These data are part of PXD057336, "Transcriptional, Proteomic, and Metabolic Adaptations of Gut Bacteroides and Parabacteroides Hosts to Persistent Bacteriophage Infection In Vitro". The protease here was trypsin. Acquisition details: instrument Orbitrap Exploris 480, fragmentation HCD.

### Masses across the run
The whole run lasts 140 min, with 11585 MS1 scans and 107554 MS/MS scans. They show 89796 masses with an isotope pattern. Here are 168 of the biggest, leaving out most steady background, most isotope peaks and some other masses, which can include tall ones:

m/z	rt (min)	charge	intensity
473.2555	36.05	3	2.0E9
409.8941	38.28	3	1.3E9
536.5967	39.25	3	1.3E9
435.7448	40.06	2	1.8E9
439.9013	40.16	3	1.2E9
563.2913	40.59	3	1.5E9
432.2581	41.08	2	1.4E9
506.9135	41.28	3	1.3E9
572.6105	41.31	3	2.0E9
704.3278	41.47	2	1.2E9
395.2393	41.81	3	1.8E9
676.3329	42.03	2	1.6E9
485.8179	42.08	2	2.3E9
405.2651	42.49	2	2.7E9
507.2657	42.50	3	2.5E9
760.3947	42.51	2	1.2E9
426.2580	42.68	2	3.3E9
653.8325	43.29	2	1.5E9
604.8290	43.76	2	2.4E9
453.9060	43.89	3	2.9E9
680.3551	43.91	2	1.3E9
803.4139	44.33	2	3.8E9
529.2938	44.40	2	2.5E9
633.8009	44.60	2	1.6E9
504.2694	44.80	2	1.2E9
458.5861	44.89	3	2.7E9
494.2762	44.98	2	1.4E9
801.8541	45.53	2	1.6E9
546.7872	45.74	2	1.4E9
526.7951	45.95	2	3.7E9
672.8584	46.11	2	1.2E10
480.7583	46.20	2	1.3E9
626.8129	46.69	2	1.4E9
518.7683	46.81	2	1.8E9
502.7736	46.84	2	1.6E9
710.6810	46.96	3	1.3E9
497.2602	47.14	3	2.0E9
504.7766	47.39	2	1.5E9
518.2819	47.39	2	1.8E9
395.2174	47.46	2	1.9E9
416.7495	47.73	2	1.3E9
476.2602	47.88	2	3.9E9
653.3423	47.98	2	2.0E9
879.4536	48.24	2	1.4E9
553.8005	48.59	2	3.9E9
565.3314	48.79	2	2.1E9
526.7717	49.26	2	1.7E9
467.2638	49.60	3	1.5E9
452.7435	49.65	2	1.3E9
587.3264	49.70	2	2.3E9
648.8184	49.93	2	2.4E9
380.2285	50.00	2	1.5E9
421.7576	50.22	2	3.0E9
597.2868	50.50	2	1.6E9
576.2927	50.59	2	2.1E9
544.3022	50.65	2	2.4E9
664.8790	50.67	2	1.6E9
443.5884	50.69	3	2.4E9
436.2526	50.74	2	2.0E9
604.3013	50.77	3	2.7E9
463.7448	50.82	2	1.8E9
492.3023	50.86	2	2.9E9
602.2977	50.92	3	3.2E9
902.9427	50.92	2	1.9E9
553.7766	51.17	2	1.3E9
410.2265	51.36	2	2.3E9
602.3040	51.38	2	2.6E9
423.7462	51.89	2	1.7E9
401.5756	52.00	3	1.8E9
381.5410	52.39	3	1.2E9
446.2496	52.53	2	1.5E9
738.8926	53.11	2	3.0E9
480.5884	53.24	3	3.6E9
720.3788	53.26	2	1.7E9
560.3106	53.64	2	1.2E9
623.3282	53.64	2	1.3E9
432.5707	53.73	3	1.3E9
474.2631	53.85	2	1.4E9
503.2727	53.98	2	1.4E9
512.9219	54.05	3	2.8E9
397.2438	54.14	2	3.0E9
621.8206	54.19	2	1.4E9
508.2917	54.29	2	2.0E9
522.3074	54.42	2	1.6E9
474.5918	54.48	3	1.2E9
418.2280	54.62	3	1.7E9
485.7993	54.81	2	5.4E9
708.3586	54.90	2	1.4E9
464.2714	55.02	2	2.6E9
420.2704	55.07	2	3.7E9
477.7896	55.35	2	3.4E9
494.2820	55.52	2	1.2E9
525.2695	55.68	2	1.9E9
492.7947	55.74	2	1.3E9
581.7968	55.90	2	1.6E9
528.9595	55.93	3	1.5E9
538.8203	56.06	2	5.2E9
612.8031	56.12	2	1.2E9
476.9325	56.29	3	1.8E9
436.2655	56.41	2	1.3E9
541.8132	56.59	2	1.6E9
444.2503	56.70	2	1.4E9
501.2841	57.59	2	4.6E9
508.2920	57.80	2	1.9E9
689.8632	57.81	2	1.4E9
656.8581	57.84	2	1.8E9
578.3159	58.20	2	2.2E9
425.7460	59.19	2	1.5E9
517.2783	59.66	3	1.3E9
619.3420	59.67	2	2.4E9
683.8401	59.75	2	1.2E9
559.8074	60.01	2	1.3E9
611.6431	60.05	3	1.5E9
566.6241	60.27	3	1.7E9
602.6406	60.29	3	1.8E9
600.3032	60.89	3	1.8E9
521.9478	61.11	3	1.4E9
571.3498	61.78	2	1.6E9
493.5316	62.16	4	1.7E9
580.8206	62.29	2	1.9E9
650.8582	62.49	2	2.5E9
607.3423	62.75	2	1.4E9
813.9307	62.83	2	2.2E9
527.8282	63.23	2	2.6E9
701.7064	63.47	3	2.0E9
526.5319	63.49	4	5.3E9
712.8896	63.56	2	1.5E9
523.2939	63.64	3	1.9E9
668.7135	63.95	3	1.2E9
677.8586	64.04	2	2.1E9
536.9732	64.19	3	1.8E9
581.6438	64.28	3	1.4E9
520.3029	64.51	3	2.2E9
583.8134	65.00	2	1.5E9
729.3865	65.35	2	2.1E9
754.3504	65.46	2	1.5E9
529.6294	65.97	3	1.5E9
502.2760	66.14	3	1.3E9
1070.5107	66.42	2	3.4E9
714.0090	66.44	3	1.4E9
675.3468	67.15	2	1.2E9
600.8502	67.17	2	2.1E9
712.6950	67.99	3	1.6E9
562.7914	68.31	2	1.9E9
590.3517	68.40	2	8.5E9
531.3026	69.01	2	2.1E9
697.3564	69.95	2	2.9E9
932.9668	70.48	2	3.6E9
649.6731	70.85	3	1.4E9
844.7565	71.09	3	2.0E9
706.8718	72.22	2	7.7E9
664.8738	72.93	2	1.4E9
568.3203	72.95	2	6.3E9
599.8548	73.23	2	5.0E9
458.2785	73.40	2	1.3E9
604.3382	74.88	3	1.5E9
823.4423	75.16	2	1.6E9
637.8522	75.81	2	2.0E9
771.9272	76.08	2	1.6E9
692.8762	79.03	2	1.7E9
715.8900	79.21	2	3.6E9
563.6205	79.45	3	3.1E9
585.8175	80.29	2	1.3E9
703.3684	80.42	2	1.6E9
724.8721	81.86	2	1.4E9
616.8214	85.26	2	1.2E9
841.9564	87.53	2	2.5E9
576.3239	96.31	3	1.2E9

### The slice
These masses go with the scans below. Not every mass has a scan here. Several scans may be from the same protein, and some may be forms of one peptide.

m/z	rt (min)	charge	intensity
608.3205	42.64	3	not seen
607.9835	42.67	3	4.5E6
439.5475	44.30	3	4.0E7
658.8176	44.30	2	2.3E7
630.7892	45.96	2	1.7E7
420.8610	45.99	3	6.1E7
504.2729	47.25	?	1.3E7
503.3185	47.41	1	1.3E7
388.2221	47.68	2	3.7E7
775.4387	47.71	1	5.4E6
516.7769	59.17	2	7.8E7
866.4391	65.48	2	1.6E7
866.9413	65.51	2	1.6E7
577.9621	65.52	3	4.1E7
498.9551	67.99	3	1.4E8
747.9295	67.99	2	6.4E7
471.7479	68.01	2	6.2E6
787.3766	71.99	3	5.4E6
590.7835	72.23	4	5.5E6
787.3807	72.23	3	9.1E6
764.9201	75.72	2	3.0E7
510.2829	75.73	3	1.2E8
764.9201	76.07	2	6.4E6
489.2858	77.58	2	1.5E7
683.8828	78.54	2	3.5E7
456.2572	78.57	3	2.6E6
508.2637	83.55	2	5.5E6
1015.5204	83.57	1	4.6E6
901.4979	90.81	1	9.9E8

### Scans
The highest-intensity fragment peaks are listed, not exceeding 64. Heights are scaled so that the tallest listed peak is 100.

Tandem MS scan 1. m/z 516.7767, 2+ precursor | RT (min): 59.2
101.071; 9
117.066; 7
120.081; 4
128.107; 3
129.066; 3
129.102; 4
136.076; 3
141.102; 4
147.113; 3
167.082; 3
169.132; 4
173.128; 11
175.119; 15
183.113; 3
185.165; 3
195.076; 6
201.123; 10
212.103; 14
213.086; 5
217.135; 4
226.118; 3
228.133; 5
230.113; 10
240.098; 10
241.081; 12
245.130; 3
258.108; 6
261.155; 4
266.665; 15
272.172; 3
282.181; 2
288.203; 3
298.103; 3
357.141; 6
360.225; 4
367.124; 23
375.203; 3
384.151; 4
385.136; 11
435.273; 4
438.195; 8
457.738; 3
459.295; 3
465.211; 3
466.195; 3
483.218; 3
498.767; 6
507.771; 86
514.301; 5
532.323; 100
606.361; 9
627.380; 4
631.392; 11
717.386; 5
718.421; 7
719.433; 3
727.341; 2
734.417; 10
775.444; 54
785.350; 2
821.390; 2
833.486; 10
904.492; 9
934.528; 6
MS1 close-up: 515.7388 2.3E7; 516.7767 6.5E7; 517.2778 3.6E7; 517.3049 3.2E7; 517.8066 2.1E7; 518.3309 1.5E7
Annotated peaks: {"175.119": "y1", "288.203": "y2", "435.273": "y3", "532.323": "y4", "266.665": "y4++", "631.392": "y5", "718.421": "y6", "775.444": "y7", "904.492": "y8", "258.108": "b2", "240.098": "b2-H2O", "241.081": "b2-NH3", "298.103": "b3-NH3", "384.151": "b4-H2O", "385.136": "b4-NH3", "483.218": "b5-H2O", "727.341": "b7-H2O", "101.071": "a1", "230.113": "a2", "507.771": "precursor-H2O++", "217.135": "int PF-CO", "245.130": "int PF", "120.081": "imm F"}
Proposed sequence: QEGSVPFIR [99%]
From: Xaa-Pro aminopeptidase (pepP, A0A6N2W725, Bacteroides intestinalis)
Probable co-eluting peptide: VTVQFVVNK, 2+, precursor 517.31. Ions: y1 147.113, b2 201.123, y2 261.155, y3 360.225, y4 459.295, y5 606.361, y6 734.417, y7 833.486, y8 934.528

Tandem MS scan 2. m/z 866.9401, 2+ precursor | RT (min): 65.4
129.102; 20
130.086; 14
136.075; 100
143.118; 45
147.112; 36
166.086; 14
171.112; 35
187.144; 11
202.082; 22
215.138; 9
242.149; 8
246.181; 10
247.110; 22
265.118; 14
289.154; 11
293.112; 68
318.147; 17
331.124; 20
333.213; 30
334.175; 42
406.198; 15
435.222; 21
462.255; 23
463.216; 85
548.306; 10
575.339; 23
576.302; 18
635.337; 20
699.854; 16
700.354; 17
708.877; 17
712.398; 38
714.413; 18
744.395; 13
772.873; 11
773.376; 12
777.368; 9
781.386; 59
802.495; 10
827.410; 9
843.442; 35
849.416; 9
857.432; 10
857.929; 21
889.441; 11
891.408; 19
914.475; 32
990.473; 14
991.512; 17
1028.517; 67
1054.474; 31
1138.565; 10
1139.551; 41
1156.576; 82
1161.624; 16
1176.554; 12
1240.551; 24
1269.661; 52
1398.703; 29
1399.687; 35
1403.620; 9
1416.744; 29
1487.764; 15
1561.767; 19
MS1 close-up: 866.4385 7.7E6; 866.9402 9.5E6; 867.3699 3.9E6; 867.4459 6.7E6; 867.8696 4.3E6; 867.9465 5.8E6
Annotated peaks: {"147.112": "y1", "246.181": "y2", "333.213": "y3", "462.255": "y4", "575.339": "y5", "712.398": "y6", "843.442": "y7", "914.475": "y8", "1028.517": "y9", "1156.576": "y10", "1269.661": "y11", "635.337": "y11++", "1398.703": "y12", "699.854": "y12++", "1561.767": "y13", "781.386": "y13++", "171.112": "b2", "334.175": "b3", "463.216": "b4", "576.302": "b5", "889.441": "b8", "129.102": "y1-H2O", "130.086": "y1-NH3", "1138.565": "y10-H2O", "772.873": "y13-NH3++", "143.118": "a2", "435.222": "a4", "548.306": "a5", "857.432": "precursor-H2O++", "857.929": "precursor-NH3++", "242.149": "int IQ", "265.118": "int YE-CO", "293.112": "int YE", "406.198": "int YEI", "136.075": "imm Y", "700.354": "y12++ M+1", "773.376": "y13-NH3++ M+1"}
Proposed sequence: AVYEIQNAMHLESVK as its M+1 isotope [99%]
From: Xaa-Pro aminopeptidase (pepP, A0A6N2W725, Bacteroides intestinalis)

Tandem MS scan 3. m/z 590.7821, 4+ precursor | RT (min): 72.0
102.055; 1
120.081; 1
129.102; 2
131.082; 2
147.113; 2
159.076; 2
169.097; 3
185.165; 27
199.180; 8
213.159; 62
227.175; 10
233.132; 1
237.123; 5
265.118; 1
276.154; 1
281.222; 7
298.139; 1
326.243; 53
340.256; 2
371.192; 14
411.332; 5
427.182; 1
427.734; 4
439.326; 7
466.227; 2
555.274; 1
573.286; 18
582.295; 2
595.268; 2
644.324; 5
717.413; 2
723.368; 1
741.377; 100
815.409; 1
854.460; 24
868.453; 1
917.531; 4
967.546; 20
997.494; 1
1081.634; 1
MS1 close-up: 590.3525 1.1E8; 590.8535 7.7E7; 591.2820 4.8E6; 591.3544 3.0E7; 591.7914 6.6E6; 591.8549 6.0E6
Annotated peaks: {"147.113": "y1", "815.409": "y7", "595.268": "y10++", "159.076": "b2", "129.102": "y1-H2O", "131.082": "a2", "102.055": "imm E"}
Proposed sequence: SAEEIAEIEKAC(cam)DVTADMHIK [60%]
From: Xaa-Pro aminopeptidase (pepP, A0A6N2W725, Bacteroides intestinalis), if the peptide is right
Probable co-eluting peptide: VLILPAPAEEK, 2+, precursor 590.35. Ions: b2 213.159, y2 276.154, b3 326.243, b4 439.326, y5 573.286, y6 644.324, y7 741.377, y8 854.460, y9 967.546

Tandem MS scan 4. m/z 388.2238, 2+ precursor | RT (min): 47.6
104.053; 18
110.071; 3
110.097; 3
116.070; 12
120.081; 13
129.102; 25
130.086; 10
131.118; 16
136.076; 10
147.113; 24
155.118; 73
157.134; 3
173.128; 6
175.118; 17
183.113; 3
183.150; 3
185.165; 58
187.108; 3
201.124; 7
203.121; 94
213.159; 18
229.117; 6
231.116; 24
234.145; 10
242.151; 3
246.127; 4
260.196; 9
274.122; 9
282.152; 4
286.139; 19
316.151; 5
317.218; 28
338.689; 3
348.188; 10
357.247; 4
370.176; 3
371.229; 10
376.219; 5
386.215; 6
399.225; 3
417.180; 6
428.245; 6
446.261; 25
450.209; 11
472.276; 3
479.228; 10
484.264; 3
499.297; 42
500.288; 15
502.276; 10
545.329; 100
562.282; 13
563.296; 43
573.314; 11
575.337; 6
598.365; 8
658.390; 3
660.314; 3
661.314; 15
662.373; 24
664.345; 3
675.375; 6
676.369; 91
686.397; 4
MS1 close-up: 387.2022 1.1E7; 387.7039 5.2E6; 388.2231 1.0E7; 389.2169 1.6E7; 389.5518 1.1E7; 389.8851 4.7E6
Annotated peaks: {"147.113": "y1", "260.196": "y2", "317.218": "y3", "446.261": "y4", "545.329": "y5", "676.369": "y6", "338.689": "y6++", "231.116": "b2", "129.102": "y1-H2O", "130.086": "y1-NH3", "428.245": "y4-H2O", "203.121": "a2", "201.124": "int VE-CO", "229.117": "int VE", "286.139": "int VEG", "399.225": "int VEGL", "417.180": "int MVEG", "104.053": "imm M"}
Proposed sequence: VMVEGLK [99%]
From: Xaa-Pro aminopeptidase (pepP, A0A6N2W725, Bacteroides intestinalis)
Probable co-eluting peptide: RPFTAIMGGSK, 3+, precursor 388.88. Ions: y2 234.145, y4 348.188, y5 479.228, b4 502.276, b5 573.314, b6 686.397

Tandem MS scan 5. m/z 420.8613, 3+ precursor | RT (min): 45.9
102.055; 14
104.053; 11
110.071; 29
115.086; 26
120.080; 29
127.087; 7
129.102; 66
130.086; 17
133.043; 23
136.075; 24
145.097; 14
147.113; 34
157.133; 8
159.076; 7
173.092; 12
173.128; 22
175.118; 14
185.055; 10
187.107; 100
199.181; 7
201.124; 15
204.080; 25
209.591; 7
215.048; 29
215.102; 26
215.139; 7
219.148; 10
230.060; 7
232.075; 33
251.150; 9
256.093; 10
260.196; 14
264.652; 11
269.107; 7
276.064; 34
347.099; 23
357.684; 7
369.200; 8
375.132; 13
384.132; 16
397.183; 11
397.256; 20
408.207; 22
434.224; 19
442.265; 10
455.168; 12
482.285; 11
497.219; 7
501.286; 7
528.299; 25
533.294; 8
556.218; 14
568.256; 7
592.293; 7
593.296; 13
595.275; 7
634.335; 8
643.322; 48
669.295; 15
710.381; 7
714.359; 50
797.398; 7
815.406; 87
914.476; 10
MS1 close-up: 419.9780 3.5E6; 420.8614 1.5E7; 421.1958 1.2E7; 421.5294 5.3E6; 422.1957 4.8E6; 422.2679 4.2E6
Annotated peaks: {"147.113": "y1", "260.196": "y2", "397.256": "y3", "528.299": "y4", "264.652": "y4++", "643.322": "y5", "714.359": "y6", "357.684": "y6++", "815.406": "y7", "408.207": "y7++", "914.476": "y8", "595.275": "y10++", "397.183": "y10+++", "232.075": "b2", "347.099": "b3", "129.102": "y1-H2O", "130.086": "y1-NH3", "797.398": "y7-H2O", "204.080": "a2", "375.132": "int C(cam)DV", "384.132": "int DMH", "455.168": "int ADMH", "497.219": "int DMHI", "104.053": "imm M", "110.071": "imm H", "133.043": "imm C(cam)"}
Proposed sequence: AC(cam)DVTADMHIK [99%]
From: Xaa-Pro aminopeptidase (pepP, A0A6N2W725, Bacteroides intestinalis)

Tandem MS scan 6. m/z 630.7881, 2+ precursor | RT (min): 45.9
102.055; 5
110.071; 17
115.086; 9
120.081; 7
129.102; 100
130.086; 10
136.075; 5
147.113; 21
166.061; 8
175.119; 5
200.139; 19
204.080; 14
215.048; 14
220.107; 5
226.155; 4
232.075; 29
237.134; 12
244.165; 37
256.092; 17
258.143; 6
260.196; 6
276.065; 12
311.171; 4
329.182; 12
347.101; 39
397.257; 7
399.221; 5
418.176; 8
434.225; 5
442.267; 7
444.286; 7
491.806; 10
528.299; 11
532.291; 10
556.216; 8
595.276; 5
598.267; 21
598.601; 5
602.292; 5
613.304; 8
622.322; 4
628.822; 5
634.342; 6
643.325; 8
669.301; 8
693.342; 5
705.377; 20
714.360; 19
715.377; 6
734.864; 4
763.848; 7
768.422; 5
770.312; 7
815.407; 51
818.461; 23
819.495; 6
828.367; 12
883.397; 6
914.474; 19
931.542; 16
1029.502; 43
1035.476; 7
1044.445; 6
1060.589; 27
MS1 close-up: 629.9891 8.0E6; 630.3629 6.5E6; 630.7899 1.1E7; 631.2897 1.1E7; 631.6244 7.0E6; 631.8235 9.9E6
Same neutral mass as scan 5, in a different charge state and at about the same time. Recurring here: scan 5's y2, y3, y4, y5, y6, y7, y8 and y10++.
Annotated peaks: {"147.113": "y1", "260.196": "y2", "397.257": "y3", "528.299": "y4", "643.325": "y5", "714.360": "y6", "815.407": "y7", "914.474": "y8", "1029.502": "y9", "595.276": "y10++", "232.075": "b2", "347.101": "b3", "129.102": "y1-H2O", "130.086": "y1-NH3", "204.080": "a2", "110.071": "imm H"}
Proposed sequence: AC(cam)DVTADMHIK [99%]
From: Xaa-Pro aminopeptidase (pepP, A0A6N2W725, Bacteroides intestinalis)
Probable co-eluting peptide: AKEIIATVSAEK, 2+, precursor 630.36. Ions: b2 200.139, b3 329.182, y4 434.225, b4 442.267, y6 634.342, y7 705.377, y8 818.461, y9 931.542, y10 1060.589

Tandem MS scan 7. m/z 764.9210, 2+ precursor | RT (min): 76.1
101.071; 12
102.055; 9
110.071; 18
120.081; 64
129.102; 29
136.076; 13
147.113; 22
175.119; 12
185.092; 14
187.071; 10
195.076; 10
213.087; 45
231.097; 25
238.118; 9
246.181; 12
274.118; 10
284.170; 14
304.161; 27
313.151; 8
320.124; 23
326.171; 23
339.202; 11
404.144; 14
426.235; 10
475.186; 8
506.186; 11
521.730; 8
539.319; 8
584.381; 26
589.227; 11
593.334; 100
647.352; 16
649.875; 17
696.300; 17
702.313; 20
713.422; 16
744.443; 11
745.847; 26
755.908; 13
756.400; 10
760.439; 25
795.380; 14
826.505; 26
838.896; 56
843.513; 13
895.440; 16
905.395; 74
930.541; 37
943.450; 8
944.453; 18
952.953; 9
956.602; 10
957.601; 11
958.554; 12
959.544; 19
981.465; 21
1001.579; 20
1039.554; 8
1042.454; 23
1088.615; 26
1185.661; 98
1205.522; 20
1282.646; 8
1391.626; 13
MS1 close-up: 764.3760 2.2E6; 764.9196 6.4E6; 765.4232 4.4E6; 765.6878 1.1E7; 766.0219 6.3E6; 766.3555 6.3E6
Annotated peaks: {"147.113": "y1", "284.170": "y2", "647.352": "y5", "760.439": "y6", "930.541": "y8", "1001.579": "y9", "1088.615": "y10", "1185.661": "y11", "593.334": "y11++", "649.875": "y12++", "231.097": "b2", "129.102": "y1-H2O", "213.087": "b2-H2O", "326.171": "b3-H2O", "102.055": "a1", "755.908": "precursor-H2O++", "756.400": "precursor-NH3++", "313.151": "int PSAG", "426.235": "int PSAGI", "539.319": "int PSAGII", "110.071": "imm H", "136.076": "imm Y"}
Proposed sequence: ETLPSAGIISYLHK [99%]
From: Xaa-Pro aminopeptidase (pepP, A0A6N2W725, Bacteroides intestinalis)
Probable co-eluting peptide: ADFGDLSVVSVYHPSGTSGDER, 3+, precursor 765.69. Ions: y1 175.119, b2 187.071, y2 304.161, b5 506.186, y9 905.395, y10 1042.454, y11 1205.522, y13 1391.626

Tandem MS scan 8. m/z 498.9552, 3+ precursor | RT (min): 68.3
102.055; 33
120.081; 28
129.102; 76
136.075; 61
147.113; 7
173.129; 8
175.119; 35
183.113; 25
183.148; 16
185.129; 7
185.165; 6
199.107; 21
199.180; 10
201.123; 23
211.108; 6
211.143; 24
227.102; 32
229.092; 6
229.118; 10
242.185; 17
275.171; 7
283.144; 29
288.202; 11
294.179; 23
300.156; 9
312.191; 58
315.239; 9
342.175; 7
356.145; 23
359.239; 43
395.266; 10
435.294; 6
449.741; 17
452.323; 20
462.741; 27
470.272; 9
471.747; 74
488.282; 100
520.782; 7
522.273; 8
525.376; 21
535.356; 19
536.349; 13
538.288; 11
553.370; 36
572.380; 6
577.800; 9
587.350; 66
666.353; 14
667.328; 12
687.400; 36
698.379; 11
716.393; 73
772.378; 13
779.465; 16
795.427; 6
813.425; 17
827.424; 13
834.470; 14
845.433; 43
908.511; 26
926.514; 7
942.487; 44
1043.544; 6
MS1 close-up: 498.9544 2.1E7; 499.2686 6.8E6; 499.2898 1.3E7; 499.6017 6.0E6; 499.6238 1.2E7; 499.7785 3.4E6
Annotated peaks: {"175.119": "y1", "288.202": "y2", "359.239": "y3", "488.282": "y4", "587.350": "y5", "294.179": "y5++", "716.393": "y6", "845.433": "y7", "942.487": "y8", "471.747": "y8++", "1043.544": "y9", "522.273": "y9++", "242.185": "b2", "452.323": "b4", "553.370": "b5", "779.465": "b7", "908.511": "b8", "470.272": "y4-H2O", "698.379": "y6-H2O", "827.424": "y7-H2O", "462.741": "y8-H2O++", "435.294": "b4-NH3", "535.356": "b5-H2O", "536.349": "b5-NH3", "525.376": "a5", "183.148": "int IP-CO", "185.129": "int AL", "199.107": "int TP", "201.123": "int EV-CO", "211.108": "int EV-H2O", "211.143": "int IP", "227.102": "int PE", "229.118": "int EV", "300.156": "int VEA", "312.191": "int PLT", "356.145": "int PEE", "538.288": "int PLTPE", "667.328": "int PLTPEE", "102.055": "imm E"}
Proposed sequence: KIPLTPEEVEALR [99%]
From: Xaa-Pro aminopeptidase (pepP, A0A6N2W725, Bacteroides intestinalis)

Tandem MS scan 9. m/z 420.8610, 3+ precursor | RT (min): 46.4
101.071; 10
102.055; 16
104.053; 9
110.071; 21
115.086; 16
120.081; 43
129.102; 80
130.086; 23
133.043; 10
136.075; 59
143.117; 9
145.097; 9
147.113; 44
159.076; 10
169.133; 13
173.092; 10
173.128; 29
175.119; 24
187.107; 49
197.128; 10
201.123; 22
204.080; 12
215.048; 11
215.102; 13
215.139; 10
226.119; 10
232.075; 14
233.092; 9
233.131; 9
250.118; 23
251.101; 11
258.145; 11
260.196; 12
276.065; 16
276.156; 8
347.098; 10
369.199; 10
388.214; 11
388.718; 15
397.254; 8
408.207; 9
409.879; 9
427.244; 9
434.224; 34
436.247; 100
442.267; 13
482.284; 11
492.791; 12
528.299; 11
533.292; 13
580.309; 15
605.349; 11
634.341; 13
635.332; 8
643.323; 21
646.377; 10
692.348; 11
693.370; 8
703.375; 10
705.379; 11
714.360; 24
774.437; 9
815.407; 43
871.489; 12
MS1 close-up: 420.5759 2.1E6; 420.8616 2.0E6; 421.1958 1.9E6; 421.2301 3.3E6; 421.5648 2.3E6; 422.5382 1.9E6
Same neutral mass as scan 6, at another charge and at about the same time. The peaks in common include scan 6's b3, y1, y2, y3, y4, y5, y6 and y7.
Annotated peaks: {"147.113": "y1", "260.196": "y2", "397.254": "y3", "528.299": "y4", "643.323": "y5", "714.360": "y6", "815.407": "y7", "408.207": "y7++", "232.075": "b2", "347.098": "b3", "129.102": "y1-H2O", "130.086": "y1-NH3", "204.080": "a2", "104.053": "imm M", "110.071": "imm H", "133.043": "imm C(cam)"}
Proposed sequence: AC(cam)DVTADMHIK [99%]
From: Xaa-Pro aminopeptidase (pepP, A0A6N2W725, Bacteroides intestinalis)

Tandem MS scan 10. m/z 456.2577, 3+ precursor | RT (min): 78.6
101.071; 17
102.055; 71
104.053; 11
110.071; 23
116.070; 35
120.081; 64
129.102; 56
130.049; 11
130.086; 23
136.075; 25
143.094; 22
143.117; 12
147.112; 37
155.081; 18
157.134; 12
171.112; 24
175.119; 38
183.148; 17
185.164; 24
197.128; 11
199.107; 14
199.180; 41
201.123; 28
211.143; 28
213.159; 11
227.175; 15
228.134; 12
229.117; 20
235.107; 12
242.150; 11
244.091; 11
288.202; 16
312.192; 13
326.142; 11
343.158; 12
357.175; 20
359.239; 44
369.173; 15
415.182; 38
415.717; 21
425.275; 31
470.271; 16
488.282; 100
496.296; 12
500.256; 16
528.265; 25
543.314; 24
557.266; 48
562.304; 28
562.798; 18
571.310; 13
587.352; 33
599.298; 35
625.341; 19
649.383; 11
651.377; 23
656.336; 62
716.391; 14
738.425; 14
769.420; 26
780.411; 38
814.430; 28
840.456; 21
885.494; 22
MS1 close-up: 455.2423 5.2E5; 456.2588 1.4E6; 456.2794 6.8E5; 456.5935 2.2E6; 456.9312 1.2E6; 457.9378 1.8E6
Against scan 8, the neutral mass is about 128.09 Da lighter. Shared peaks include that scan's y1, y2, y3, y4, y5 and y6. Shifted by that mass: scan 8's b5 to 425.275 (b4 here), b8 to 780.411 (b7 here).
Annotated peaks: {"175.119": "y1", "288.202": "y2", "359.239": "y3", "488.282": "y4", "587.352": "y5", "716.391": "y6", "211.143": "b2", "425.275": "b4", "780.411": "b7", "470.271": "y4-H2O", "183.148": "a2", "312.192": "int PLT", "102.055": "imm E"}
Proposed sequence: IPLTPEEVEALR [99%]
From: Xaa-Pro aminopeptidase (pepP, A0A6N2W725, Bacteroides intestinalis)

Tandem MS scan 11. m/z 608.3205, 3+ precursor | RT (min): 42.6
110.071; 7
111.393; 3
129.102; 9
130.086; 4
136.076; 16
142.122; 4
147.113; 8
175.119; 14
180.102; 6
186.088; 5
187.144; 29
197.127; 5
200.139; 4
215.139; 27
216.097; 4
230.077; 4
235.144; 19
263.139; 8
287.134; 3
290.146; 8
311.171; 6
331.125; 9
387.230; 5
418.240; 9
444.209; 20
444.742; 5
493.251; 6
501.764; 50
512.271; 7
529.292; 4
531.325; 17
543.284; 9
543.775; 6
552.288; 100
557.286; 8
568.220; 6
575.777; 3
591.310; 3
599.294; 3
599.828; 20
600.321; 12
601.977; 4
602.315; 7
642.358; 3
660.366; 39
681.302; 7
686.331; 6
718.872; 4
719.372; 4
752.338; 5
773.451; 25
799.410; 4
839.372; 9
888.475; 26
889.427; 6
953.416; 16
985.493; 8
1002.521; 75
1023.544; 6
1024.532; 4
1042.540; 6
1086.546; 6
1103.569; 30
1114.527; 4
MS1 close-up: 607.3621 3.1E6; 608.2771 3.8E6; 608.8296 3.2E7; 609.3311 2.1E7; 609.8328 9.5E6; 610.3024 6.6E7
Annotated peaks: {"147.113": "y1", "1023.544": "y8", "512.271": "y8++", "718.872": "y11++", "186.088": "b2", "287.134": "b3", "686.331": "b6", "799.410": "b7", "129.102": "y1-H2O", "130.086": "y1-NH3", "601.977": "precursor-H2O+++", "602.315": "precursor-NH3+++", "110.071": "imm H", "136.076": "imm Y", "719.372": "y11++ M+1"}
Proposed sequence: GQTVHYLPPYRPEHK as its M+1 isotope [60%]
From: Xaa-Pro aminopeptidase (pepP, A0A6N2W725, Bacteroides intestinalis), if the peptide is right

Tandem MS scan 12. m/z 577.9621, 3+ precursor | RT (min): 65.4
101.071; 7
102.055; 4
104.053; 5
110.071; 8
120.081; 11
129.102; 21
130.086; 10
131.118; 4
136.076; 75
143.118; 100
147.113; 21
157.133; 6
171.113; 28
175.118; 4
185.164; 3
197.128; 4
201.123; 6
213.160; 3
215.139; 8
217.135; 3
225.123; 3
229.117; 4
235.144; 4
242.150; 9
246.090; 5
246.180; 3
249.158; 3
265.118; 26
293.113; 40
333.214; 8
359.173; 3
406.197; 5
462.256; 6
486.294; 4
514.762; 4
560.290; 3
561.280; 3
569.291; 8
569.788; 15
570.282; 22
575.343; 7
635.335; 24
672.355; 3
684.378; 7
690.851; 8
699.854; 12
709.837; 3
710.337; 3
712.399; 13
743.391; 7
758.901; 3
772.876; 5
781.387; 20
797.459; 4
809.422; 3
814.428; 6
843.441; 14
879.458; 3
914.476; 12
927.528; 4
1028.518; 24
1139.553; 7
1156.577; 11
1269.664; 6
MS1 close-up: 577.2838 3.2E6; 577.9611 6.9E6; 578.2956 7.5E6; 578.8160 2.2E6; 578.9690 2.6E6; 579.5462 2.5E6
Annotated peaks: {"147.113": "y1", "246.180": "y2", "333.214": "y3", "462.256": "y4", "575.343": "y5", "712.399": "y6", "843.441": "y7", "914.476": "y8", "1028.518": "y9", "514.762": "y9++", "1156.577": "y10", "1269.664": "y11", "635.335": "y11++", "699.854": "y12++", "781.387": "y13++", "171.113": "b2", "129.102": "y1-H2O", "130.086": "y1-NH3", "569.788": "y10-H2O++", "570.282": "y10-NH3++", "690.851": "y12-H2O++", "772.876": "y13-NH3++", "143.118": "a2", "242.150": "int IQ", "265.118": "int YE-CO", "293.113": "int YE", "406.197": "int YEI", "101.071": "imm Q", "102.055": "imm E", "104.053": "imm M", "110.071": "imm H", "136.076": "imm Y"}
Proposed sequence: AVYEIQNAMHLESVK [99%]
From: Xaa-Pro aminopeptidase (pepP, A0A6N2W725, Bacteroides intestinalis)

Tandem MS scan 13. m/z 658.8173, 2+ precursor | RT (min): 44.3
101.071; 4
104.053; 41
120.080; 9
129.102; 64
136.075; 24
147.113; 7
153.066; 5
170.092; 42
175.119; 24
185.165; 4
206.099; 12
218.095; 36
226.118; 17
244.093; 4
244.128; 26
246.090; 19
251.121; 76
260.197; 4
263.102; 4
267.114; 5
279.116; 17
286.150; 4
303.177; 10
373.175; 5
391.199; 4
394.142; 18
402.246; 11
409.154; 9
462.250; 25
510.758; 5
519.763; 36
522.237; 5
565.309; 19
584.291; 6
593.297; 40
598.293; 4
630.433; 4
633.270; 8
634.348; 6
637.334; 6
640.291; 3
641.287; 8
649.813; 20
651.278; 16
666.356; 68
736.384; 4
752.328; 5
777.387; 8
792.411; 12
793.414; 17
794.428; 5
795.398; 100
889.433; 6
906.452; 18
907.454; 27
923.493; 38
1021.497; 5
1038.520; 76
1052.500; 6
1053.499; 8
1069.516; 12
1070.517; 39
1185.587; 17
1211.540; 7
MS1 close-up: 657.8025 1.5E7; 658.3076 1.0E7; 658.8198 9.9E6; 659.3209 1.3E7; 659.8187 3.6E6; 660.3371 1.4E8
Annotated peaks: {"175.119": "y1", "303.177": "y2", "402.246": "y3", "565.309": "y4", "666.356": "y5", "795.398": "y6", "923.493": "y7", "462.250": "y7++", "1038.520": "y8", "519.763": "y8++", "1185.587": "y9", "593.297": "y9++", "279.116": "b2", "394.142": "b3", "522.237": "b4", "651.278": "b5", "752.328": "b6", "286.150": "y2-NH3", "777.387": "y6-H2O", "1021.497": "y8-NH3", "510.758": "y8-H2O++", "584.291": "y9-H2O++", "633.270": "b5-H2O", "251.121": "a2", "649.813": "precursor-H2O++", "244.128": "int DK", "263.102": "int FD", "391.199": "int FDK", "101.071": "imm Q", "104.053": "imm M", "120.080": "imm F", "136.075": "imm Y"}
Proposed sequence: MFDKETYVQR [99%]
From: Xaa-Pro aminopeptidase (pepP, A0A6N2W725, Bacteroides intestinalis)
Probable co-eluting peptide: NMYNGTSGTELK, 2+, precursor 657.80. Ions: y1 147.113, b2 246.090, y2 260.197, b3 409.154, y8 792.411, y9 906.452, y10 1069.516

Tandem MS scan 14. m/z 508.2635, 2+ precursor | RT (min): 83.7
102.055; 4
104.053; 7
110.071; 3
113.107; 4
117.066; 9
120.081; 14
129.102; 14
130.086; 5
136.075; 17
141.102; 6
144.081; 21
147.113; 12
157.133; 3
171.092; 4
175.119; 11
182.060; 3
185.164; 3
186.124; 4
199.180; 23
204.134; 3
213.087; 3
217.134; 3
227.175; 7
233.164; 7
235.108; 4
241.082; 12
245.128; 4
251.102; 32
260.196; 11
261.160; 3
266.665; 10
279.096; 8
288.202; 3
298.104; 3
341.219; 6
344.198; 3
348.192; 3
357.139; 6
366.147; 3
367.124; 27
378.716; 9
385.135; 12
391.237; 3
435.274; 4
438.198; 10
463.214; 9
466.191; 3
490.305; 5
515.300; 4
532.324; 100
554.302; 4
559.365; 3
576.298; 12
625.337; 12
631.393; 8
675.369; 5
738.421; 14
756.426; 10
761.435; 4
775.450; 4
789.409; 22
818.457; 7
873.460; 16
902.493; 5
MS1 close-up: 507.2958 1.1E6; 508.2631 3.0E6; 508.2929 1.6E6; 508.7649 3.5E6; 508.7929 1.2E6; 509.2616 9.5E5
Compared with scan 1, this peptide measures about 17.03 Da lighter. The peaks in common include that scan's y1, y2, y3, y4, y4++, y5 and y7. Moved by the same mass: scan 1's b2 to 241.082.
Annotated peaks: {"175.119": "y1", "288.202": "y2", "435.274": "y3", "532.324": "y4", "266.665": "y4++", "631.393": "y5", "775.450": "y7", "241.082": "b2", "298.104": "b3", "385.135": "b4", "515.300": "y4-NH3", "367.124": "b4-H2O", "466.191": "b5-H2O", "213.087": "a2", "357.139": "a4", "344.198": "int VPF", "102.055": "imm E", "120.081": "imm F"}
Proposed sequence: (pyro)-QEGSVPFIR [99%]
From: Xaa-Pro aminopeptidase (pepP, A0A6N2W725, Bacteroides intestinalis)
Probable co-eluting peptide: IINVLGSDGK, 2+, precursor 508.29. Ions: y1 147.113, y2 204.134, b2 227.175, b3 341.219, y5 463.214, y6 576.298, y7 675.369, y8 789.409, y9 902.493

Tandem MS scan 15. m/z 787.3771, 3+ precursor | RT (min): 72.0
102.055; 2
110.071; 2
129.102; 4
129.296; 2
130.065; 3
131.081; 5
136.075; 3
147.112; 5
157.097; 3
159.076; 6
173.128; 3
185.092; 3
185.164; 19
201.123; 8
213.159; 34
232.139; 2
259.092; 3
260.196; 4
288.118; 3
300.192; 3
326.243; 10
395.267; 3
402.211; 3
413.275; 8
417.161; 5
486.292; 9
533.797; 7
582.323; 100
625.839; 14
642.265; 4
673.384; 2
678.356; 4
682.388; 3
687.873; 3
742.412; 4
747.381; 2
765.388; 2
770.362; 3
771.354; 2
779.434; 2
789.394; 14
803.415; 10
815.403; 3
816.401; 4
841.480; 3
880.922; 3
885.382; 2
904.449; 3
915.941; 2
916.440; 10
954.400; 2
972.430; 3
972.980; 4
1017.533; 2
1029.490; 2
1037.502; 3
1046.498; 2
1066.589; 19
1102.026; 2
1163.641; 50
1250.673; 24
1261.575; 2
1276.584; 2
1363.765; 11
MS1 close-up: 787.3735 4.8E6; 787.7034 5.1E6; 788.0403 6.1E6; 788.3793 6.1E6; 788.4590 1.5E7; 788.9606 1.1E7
Against scan 5, the neutral mass is about 1099.55 Da heavier. Shared peaks include scan 5's y1, y2 and y7.
Annotated peaks: {"147.112": "y1", "260.196": "y2", "815.403": "y7", "915.941": "y16++", "159.076": "b2", "288.118": "b3", "417.161": "b4", "129.102": "y1-H2O", "131.081": "a2", "102.055": "imm E", "110.071": "imm H"}
Proposed sequence: SAEEIAEIEKAC(cam)DVTADMHIK [90%]
From: Xaa-Pro aminopeptidase (pepP, A0A6N2W725, Bacteroides intestinalis)

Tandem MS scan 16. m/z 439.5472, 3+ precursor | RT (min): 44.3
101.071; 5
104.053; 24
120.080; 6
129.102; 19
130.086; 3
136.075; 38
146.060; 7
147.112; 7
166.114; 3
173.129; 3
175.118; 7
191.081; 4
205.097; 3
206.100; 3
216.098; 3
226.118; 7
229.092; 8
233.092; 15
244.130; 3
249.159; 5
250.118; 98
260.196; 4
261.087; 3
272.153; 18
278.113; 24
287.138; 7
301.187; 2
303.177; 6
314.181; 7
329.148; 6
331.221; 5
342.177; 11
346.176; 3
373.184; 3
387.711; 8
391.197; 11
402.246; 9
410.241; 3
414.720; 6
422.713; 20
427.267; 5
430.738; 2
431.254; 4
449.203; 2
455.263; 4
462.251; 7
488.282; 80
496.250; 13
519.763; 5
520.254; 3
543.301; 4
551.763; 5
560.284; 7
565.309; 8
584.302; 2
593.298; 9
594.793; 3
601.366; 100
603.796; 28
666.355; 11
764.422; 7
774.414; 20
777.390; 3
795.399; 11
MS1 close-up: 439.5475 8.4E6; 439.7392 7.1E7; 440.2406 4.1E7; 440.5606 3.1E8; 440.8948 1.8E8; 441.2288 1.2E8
The same neutral mass as scan 13, in a different charge state and at about the same time. Recurring here: scan 13's y2, y3, y4, y5, y6, y7++, y8++ and y9++.
Annotated peaks: {"175.118": "y1", "303.177": "y2", "402.246": "y3", "565.309": "y4", "666.355": "y5", "795.399": "y6", "462.251": "y7++", "519.763": "y8++", "593.298": "y9++", "777.390": "y6-H2O", "101.071": "imm Q", "104.053": "imm M", "120.080": "imm F", "136.075": "imm Y"}
Proposed sequence: MFDKETYVQR [99%]
From: Xaa-Pro aminopeptidase (pepP, A0A6N2W725, Bacteroides intestinalis)

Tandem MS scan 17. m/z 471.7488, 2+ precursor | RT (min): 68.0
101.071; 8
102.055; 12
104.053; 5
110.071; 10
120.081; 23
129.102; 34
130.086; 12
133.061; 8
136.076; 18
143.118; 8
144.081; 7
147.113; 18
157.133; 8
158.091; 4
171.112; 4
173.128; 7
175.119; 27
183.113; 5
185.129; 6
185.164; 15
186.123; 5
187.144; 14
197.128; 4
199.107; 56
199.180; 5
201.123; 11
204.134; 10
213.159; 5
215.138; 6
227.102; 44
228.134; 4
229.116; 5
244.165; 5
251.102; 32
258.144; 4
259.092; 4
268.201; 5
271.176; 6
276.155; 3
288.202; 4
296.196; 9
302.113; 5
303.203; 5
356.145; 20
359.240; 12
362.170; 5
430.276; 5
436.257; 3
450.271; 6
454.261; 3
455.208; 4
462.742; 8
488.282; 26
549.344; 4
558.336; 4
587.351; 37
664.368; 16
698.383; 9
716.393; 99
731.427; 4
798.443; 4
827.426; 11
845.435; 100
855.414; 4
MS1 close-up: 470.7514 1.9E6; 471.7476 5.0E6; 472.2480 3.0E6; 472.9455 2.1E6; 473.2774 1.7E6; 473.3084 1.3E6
Compared with scan 10, the neutral mass is about 424.27 Da lighter. Recurring here: that scan's y1, y2, y3, y4, y5 and y6. Shifted by that mass: that scan's b7 to 356.145 (b3 here).
Annotated peaks: {"175.119": "y1", "288.202": "y2", "359.240": "y3", "488.282": "y4", "587.351": "y5", "716.393": "y6", "845.435": "y7", "227.102": "b2", "356.145": "b3", "158.091": "y1-NH3", "271.176": "y2-NH3", "698.383": "y6-H2O", "827.426": "y7-H2O", "199.107": "a2", "462.742": "precursor-H2O++", "157.133": "int AL-CO", "185.129": "int AL", "201.123": "int EV-CO", "229.116": "int EV", "259.092": "int EE", "102.055": "imm E"}
Proposed sequence: PEEVEALR [99%]
From: Xaa-Pro aminopeptidase (pepP, A0A6N2W725, Bacteroides intestinalis)

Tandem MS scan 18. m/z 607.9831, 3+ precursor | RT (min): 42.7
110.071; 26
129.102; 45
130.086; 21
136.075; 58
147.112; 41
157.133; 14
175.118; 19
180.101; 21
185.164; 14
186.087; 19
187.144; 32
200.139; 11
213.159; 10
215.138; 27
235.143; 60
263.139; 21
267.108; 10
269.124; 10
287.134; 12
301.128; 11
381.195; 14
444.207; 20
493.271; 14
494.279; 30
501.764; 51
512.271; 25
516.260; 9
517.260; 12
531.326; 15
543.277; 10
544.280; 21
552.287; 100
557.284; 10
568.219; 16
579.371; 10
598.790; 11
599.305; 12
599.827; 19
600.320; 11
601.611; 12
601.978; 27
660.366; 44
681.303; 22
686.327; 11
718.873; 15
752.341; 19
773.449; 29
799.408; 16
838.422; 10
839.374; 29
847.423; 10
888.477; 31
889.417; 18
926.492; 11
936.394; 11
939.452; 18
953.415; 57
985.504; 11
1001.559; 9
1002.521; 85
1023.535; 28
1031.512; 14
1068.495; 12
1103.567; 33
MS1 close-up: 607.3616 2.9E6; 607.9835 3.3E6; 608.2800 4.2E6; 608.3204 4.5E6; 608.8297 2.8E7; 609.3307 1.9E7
Annotated peaks: {"147.112": "y1", "1023.535": "y8", "512.271": "y8++", "718.873": "y11++", "186.087": "b2", "287.134": "b3", "686.327": "b6", "799.408": "b7", "838.422": "b14++", "129.102": "y1-H2O", "130.086": "y1-NH3", "269.124": "b3-H2O", "601.978": "precursor-H2O+++", "110.071": "imm H", "136.075": "imm Y"}
Proposed sequence: GQTVHYLPPYRPEHK [99%]
From: Xaa-Pro aminopeptidase (pepP, A0A6N2W725, Bacteroides intestinalis)
Probable co-eluting peptide: ITNDIELKDR, 2+, precursor 608.83. Ions: y1 175.118, b2 215.138, b4 444.207, y4 531.326, y5 660.366, y6 773.449, y7 888.477, y8 1002.521, y9 1103.567

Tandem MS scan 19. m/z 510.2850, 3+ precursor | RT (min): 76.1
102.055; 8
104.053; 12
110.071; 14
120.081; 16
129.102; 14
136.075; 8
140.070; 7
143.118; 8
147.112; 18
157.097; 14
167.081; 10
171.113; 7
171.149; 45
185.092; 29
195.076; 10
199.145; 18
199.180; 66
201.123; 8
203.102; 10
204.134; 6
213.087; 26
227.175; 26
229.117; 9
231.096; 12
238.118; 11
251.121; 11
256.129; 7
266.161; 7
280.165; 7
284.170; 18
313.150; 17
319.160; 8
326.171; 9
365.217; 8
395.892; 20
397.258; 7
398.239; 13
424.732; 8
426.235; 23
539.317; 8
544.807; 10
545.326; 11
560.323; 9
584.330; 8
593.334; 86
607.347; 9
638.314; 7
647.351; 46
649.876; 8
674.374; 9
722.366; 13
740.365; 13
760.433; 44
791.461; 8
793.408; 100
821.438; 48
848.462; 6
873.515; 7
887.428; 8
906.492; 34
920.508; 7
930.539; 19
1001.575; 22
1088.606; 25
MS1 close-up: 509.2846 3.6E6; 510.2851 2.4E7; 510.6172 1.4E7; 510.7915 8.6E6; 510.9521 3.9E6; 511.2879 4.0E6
The same neutral mass as scan 7, in a different charge state and at about the same time. Shared peaks include that scan's y2, y5, y6, y8, y9, y10, y11++ and y12++.
Annotated peaks: {"147.112": "y1", "284.170": "y2", "397.258": "y3", "560.323": "y4", "647.351": "y5", "760.433": "y6", "873.515": "y7", "930.539": "y8", "1001.575": "y9", "1088.606": "y10", "544.807": "y10++", "593.334": "y11++", "395.892": "y11+++", "649.876": "y12++", "231.096": "b2", "129.102": "y1-H2O", "266.161": "y2-H2O", "584.330": "y11-H2O++", "213.087": "b2-H2O", "326.171": "b3-H2O", "638.314": "b7-H2O", "102.055": "a1", "203.102": "a2", "238.118": "int PSA-H2O", "256.129": "int PSA", "313.150": "int PSAG", "426.235": "int PSAGI", "539.317": "int PSAGII", "110.071": "imm H", "136.075": "imm Y"}
Proposed sequence: ETLPSAGIISYLHK [99%]
From: Xaa-Pro aminopeptidase (pepP, A0A6N2W725, Bacteroides intestinalis)

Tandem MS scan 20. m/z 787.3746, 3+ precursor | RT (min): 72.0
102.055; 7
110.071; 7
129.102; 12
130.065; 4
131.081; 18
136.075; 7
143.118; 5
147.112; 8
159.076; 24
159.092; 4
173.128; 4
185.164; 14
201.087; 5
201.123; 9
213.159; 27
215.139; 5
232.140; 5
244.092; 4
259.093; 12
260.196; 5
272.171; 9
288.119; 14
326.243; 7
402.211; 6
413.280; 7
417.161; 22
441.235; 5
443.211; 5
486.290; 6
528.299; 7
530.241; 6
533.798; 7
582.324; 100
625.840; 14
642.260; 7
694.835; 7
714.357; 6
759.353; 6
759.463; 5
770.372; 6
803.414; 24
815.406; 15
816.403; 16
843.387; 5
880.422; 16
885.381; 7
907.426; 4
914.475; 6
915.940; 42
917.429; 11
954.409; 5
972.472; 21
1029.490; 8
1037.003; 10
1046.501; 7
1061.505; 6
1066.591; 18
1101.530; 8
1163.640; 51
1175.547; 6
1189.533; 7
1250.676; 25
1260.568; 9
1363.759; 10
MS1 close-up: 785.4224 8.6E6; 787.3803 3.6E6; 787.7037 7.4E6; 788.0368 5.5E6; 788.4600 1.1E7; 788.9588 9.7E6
The same precursor as scan 15 and at about the same time. The peaks in common include that scan's b2, b3, b4, y1, y2, y7 and y16++.
Annotated peaks: {"147.112": "y1", "260.196": "y2", "528.299": "y4", "714.357": "y6", "815.406": "y7", "914.475": "y8", "1029.490": "y9", "1189.533": "y10", "1260.568": "y11", "694.835": "y12++", "759.353": "y13++", "880.422": "y15++", "915.940": "y16++", "972.472": "y17++", "1037.003": "y18++", "1101.530": "y19++", "159.076": "b2", "288.119": "b3", "417.161": "b4", "530.241": "b5", "129.102": "y1-H2O", "907.426": "y16-NH3++", "131.081": "a2", "443.211": "int AEEI", "102.055": "imm E", "110.071": "imm H", "816.403": "y7 M+1"}
Proposed sequence: SAEEIAEIEKAC(cam)DVTADMHIK [99%]
From: Xaa-Pro aminopeptidase (pepP, A0A6N2W725, Bacteroides intestinalis)

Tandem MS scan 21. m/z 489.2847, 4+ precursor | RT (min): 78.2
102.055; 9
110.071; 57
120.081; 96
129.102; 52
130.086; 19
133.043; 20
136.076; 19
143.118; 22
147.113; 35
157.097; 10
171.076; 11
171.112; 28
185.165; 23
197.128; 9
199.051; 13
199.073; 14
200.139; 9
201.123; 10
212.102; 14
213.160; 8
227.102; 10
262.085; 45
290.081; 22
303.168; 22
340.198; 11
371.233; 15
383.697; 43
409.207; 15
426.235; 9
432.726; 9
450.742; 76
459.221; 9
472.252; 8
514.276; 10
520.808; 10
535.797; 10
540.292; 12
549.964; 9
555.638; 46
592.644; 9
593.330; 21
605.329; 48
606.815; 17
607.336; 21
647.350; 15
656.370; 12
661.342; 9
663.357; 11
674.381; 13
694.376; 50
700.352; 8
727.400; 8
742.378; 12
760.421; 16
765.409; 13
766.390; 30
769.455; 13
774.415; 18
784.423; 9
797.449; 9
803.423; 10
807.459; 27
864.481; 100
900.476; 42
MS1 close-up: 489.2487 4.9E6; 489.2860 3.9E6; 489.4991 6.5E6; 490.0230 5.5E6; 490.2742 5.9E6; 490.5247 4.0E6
Compared with scan 19, this peptide measures about 425.28 Da heavier. The peaks in common include that scan's y1, y5 and y11++. Shifted by that mass: scan 19's b2 to 656.370 (b6 here).
Annotated peaks: {"147.113": "y1", "647.350": "y5", "593.330": "y11++", "157.097": "b2", "656.370": "b6", "769.455": "b7", "130.086": "y1-NH3", "535.797": "y10-H2O++", "129.102": "a2", "102.055": "imm E", "110.071": "imm H", "136.076": "imm Y"}
Proposed sequence: VGIRETLPSAGIISYLHK [90%]
From: Xaa-Pro aminopeptidase (pepP, A0A6N2W725, Bacteroides intestinalis)
Probable co-eluting peptide: FGGKLEAAIGIPEEELRK, 4+, precursor 490.02. Ions: y5 674.381, b8 774.415, y6 803.423, y7 900.476

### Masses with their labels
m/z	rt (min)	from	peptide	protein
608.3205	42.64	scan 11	GQTVHYLPPYRPEHK as its M+1 isotope (uncertain)	pepP, if the peptide is right
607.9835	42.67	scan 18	GQTVHYLPPYRPEHK	pepP
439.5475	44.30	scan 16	MFDKETYVQR	pepP
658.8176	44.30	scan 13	MFDKETYVQR	pepP
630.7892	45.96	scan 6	AC(cam)DVTADMHIK	pepP
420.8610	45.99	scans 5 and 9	AC(cam)DVTADMHIK	pepP
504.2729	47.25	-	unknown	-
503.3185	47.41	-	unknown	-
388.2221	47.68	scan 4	VMVEGLK	pepP
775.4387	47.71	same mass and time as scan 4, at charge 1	VMVEGLK	pepP
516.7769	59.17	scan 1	QEGSVPFIR	pepP
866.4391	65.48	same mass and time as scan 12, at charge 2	AVYEIQNAMHLESVK	pepP
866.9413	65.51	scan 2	AVYEIQNAMHLESVK as its M+1 isotope	pepP
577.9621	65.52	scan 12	AVYEIQNAMHLESVK	pepP
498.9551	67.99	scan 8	KIPLTPEEVEALR	pepP
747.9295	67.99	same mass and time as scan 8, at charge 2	KIPLTPEEVEALR	pepP
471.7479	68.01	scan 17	PEEVEALR	pepP
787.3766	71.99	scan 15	SAEEIAEIEKAC(cam)DVTADMHIK	pepP
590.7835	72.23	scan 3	SAEEIAEIEKAC(cam)DVTADMHIK (uncertain)	pepP, if the peptide is right
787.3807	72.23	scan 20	SAEEIAEIEKAC(cam)DVTADMHIK	pepP
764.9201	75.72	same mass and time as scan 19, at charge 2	ETLPSAGIISYLHK	pepP
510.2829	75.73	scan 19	ETLPSAGIISYLHK	pepP
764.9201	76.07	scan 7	ETLPSAGIISYLHK	pepP
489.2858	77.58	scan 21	VGIRETLPSAGIISYLHK	pepP
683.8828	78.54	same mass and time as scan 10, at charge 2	IPLTPEEVEALR	pepP
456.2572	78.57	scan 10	IPLTPEEVEALR	pepP
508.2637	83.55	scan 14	(pyro)-QEGSVPFIR	pepP
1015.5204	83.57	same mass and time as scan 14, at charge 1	(pyro)-QEGSVPFIR	pepP
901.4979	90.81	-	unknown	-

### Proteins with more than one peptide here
- Scans 1, 2, 4, 5, 6, 7, 8, 9, 10, 12, 13, 14, 15, 16, 17, 18, 19, 20 and 21: 12 peptides of Xaa-Pro aminopeptidase (pepP, A0A6N2W725, Bacteroides intestinalis). These scans cover residues 1-10, 98-115, 120-134, 148-156, 166-186, 275-289, 307-313 and 445-457 of its 457 residues. Scans 3 and 11 may belong here too.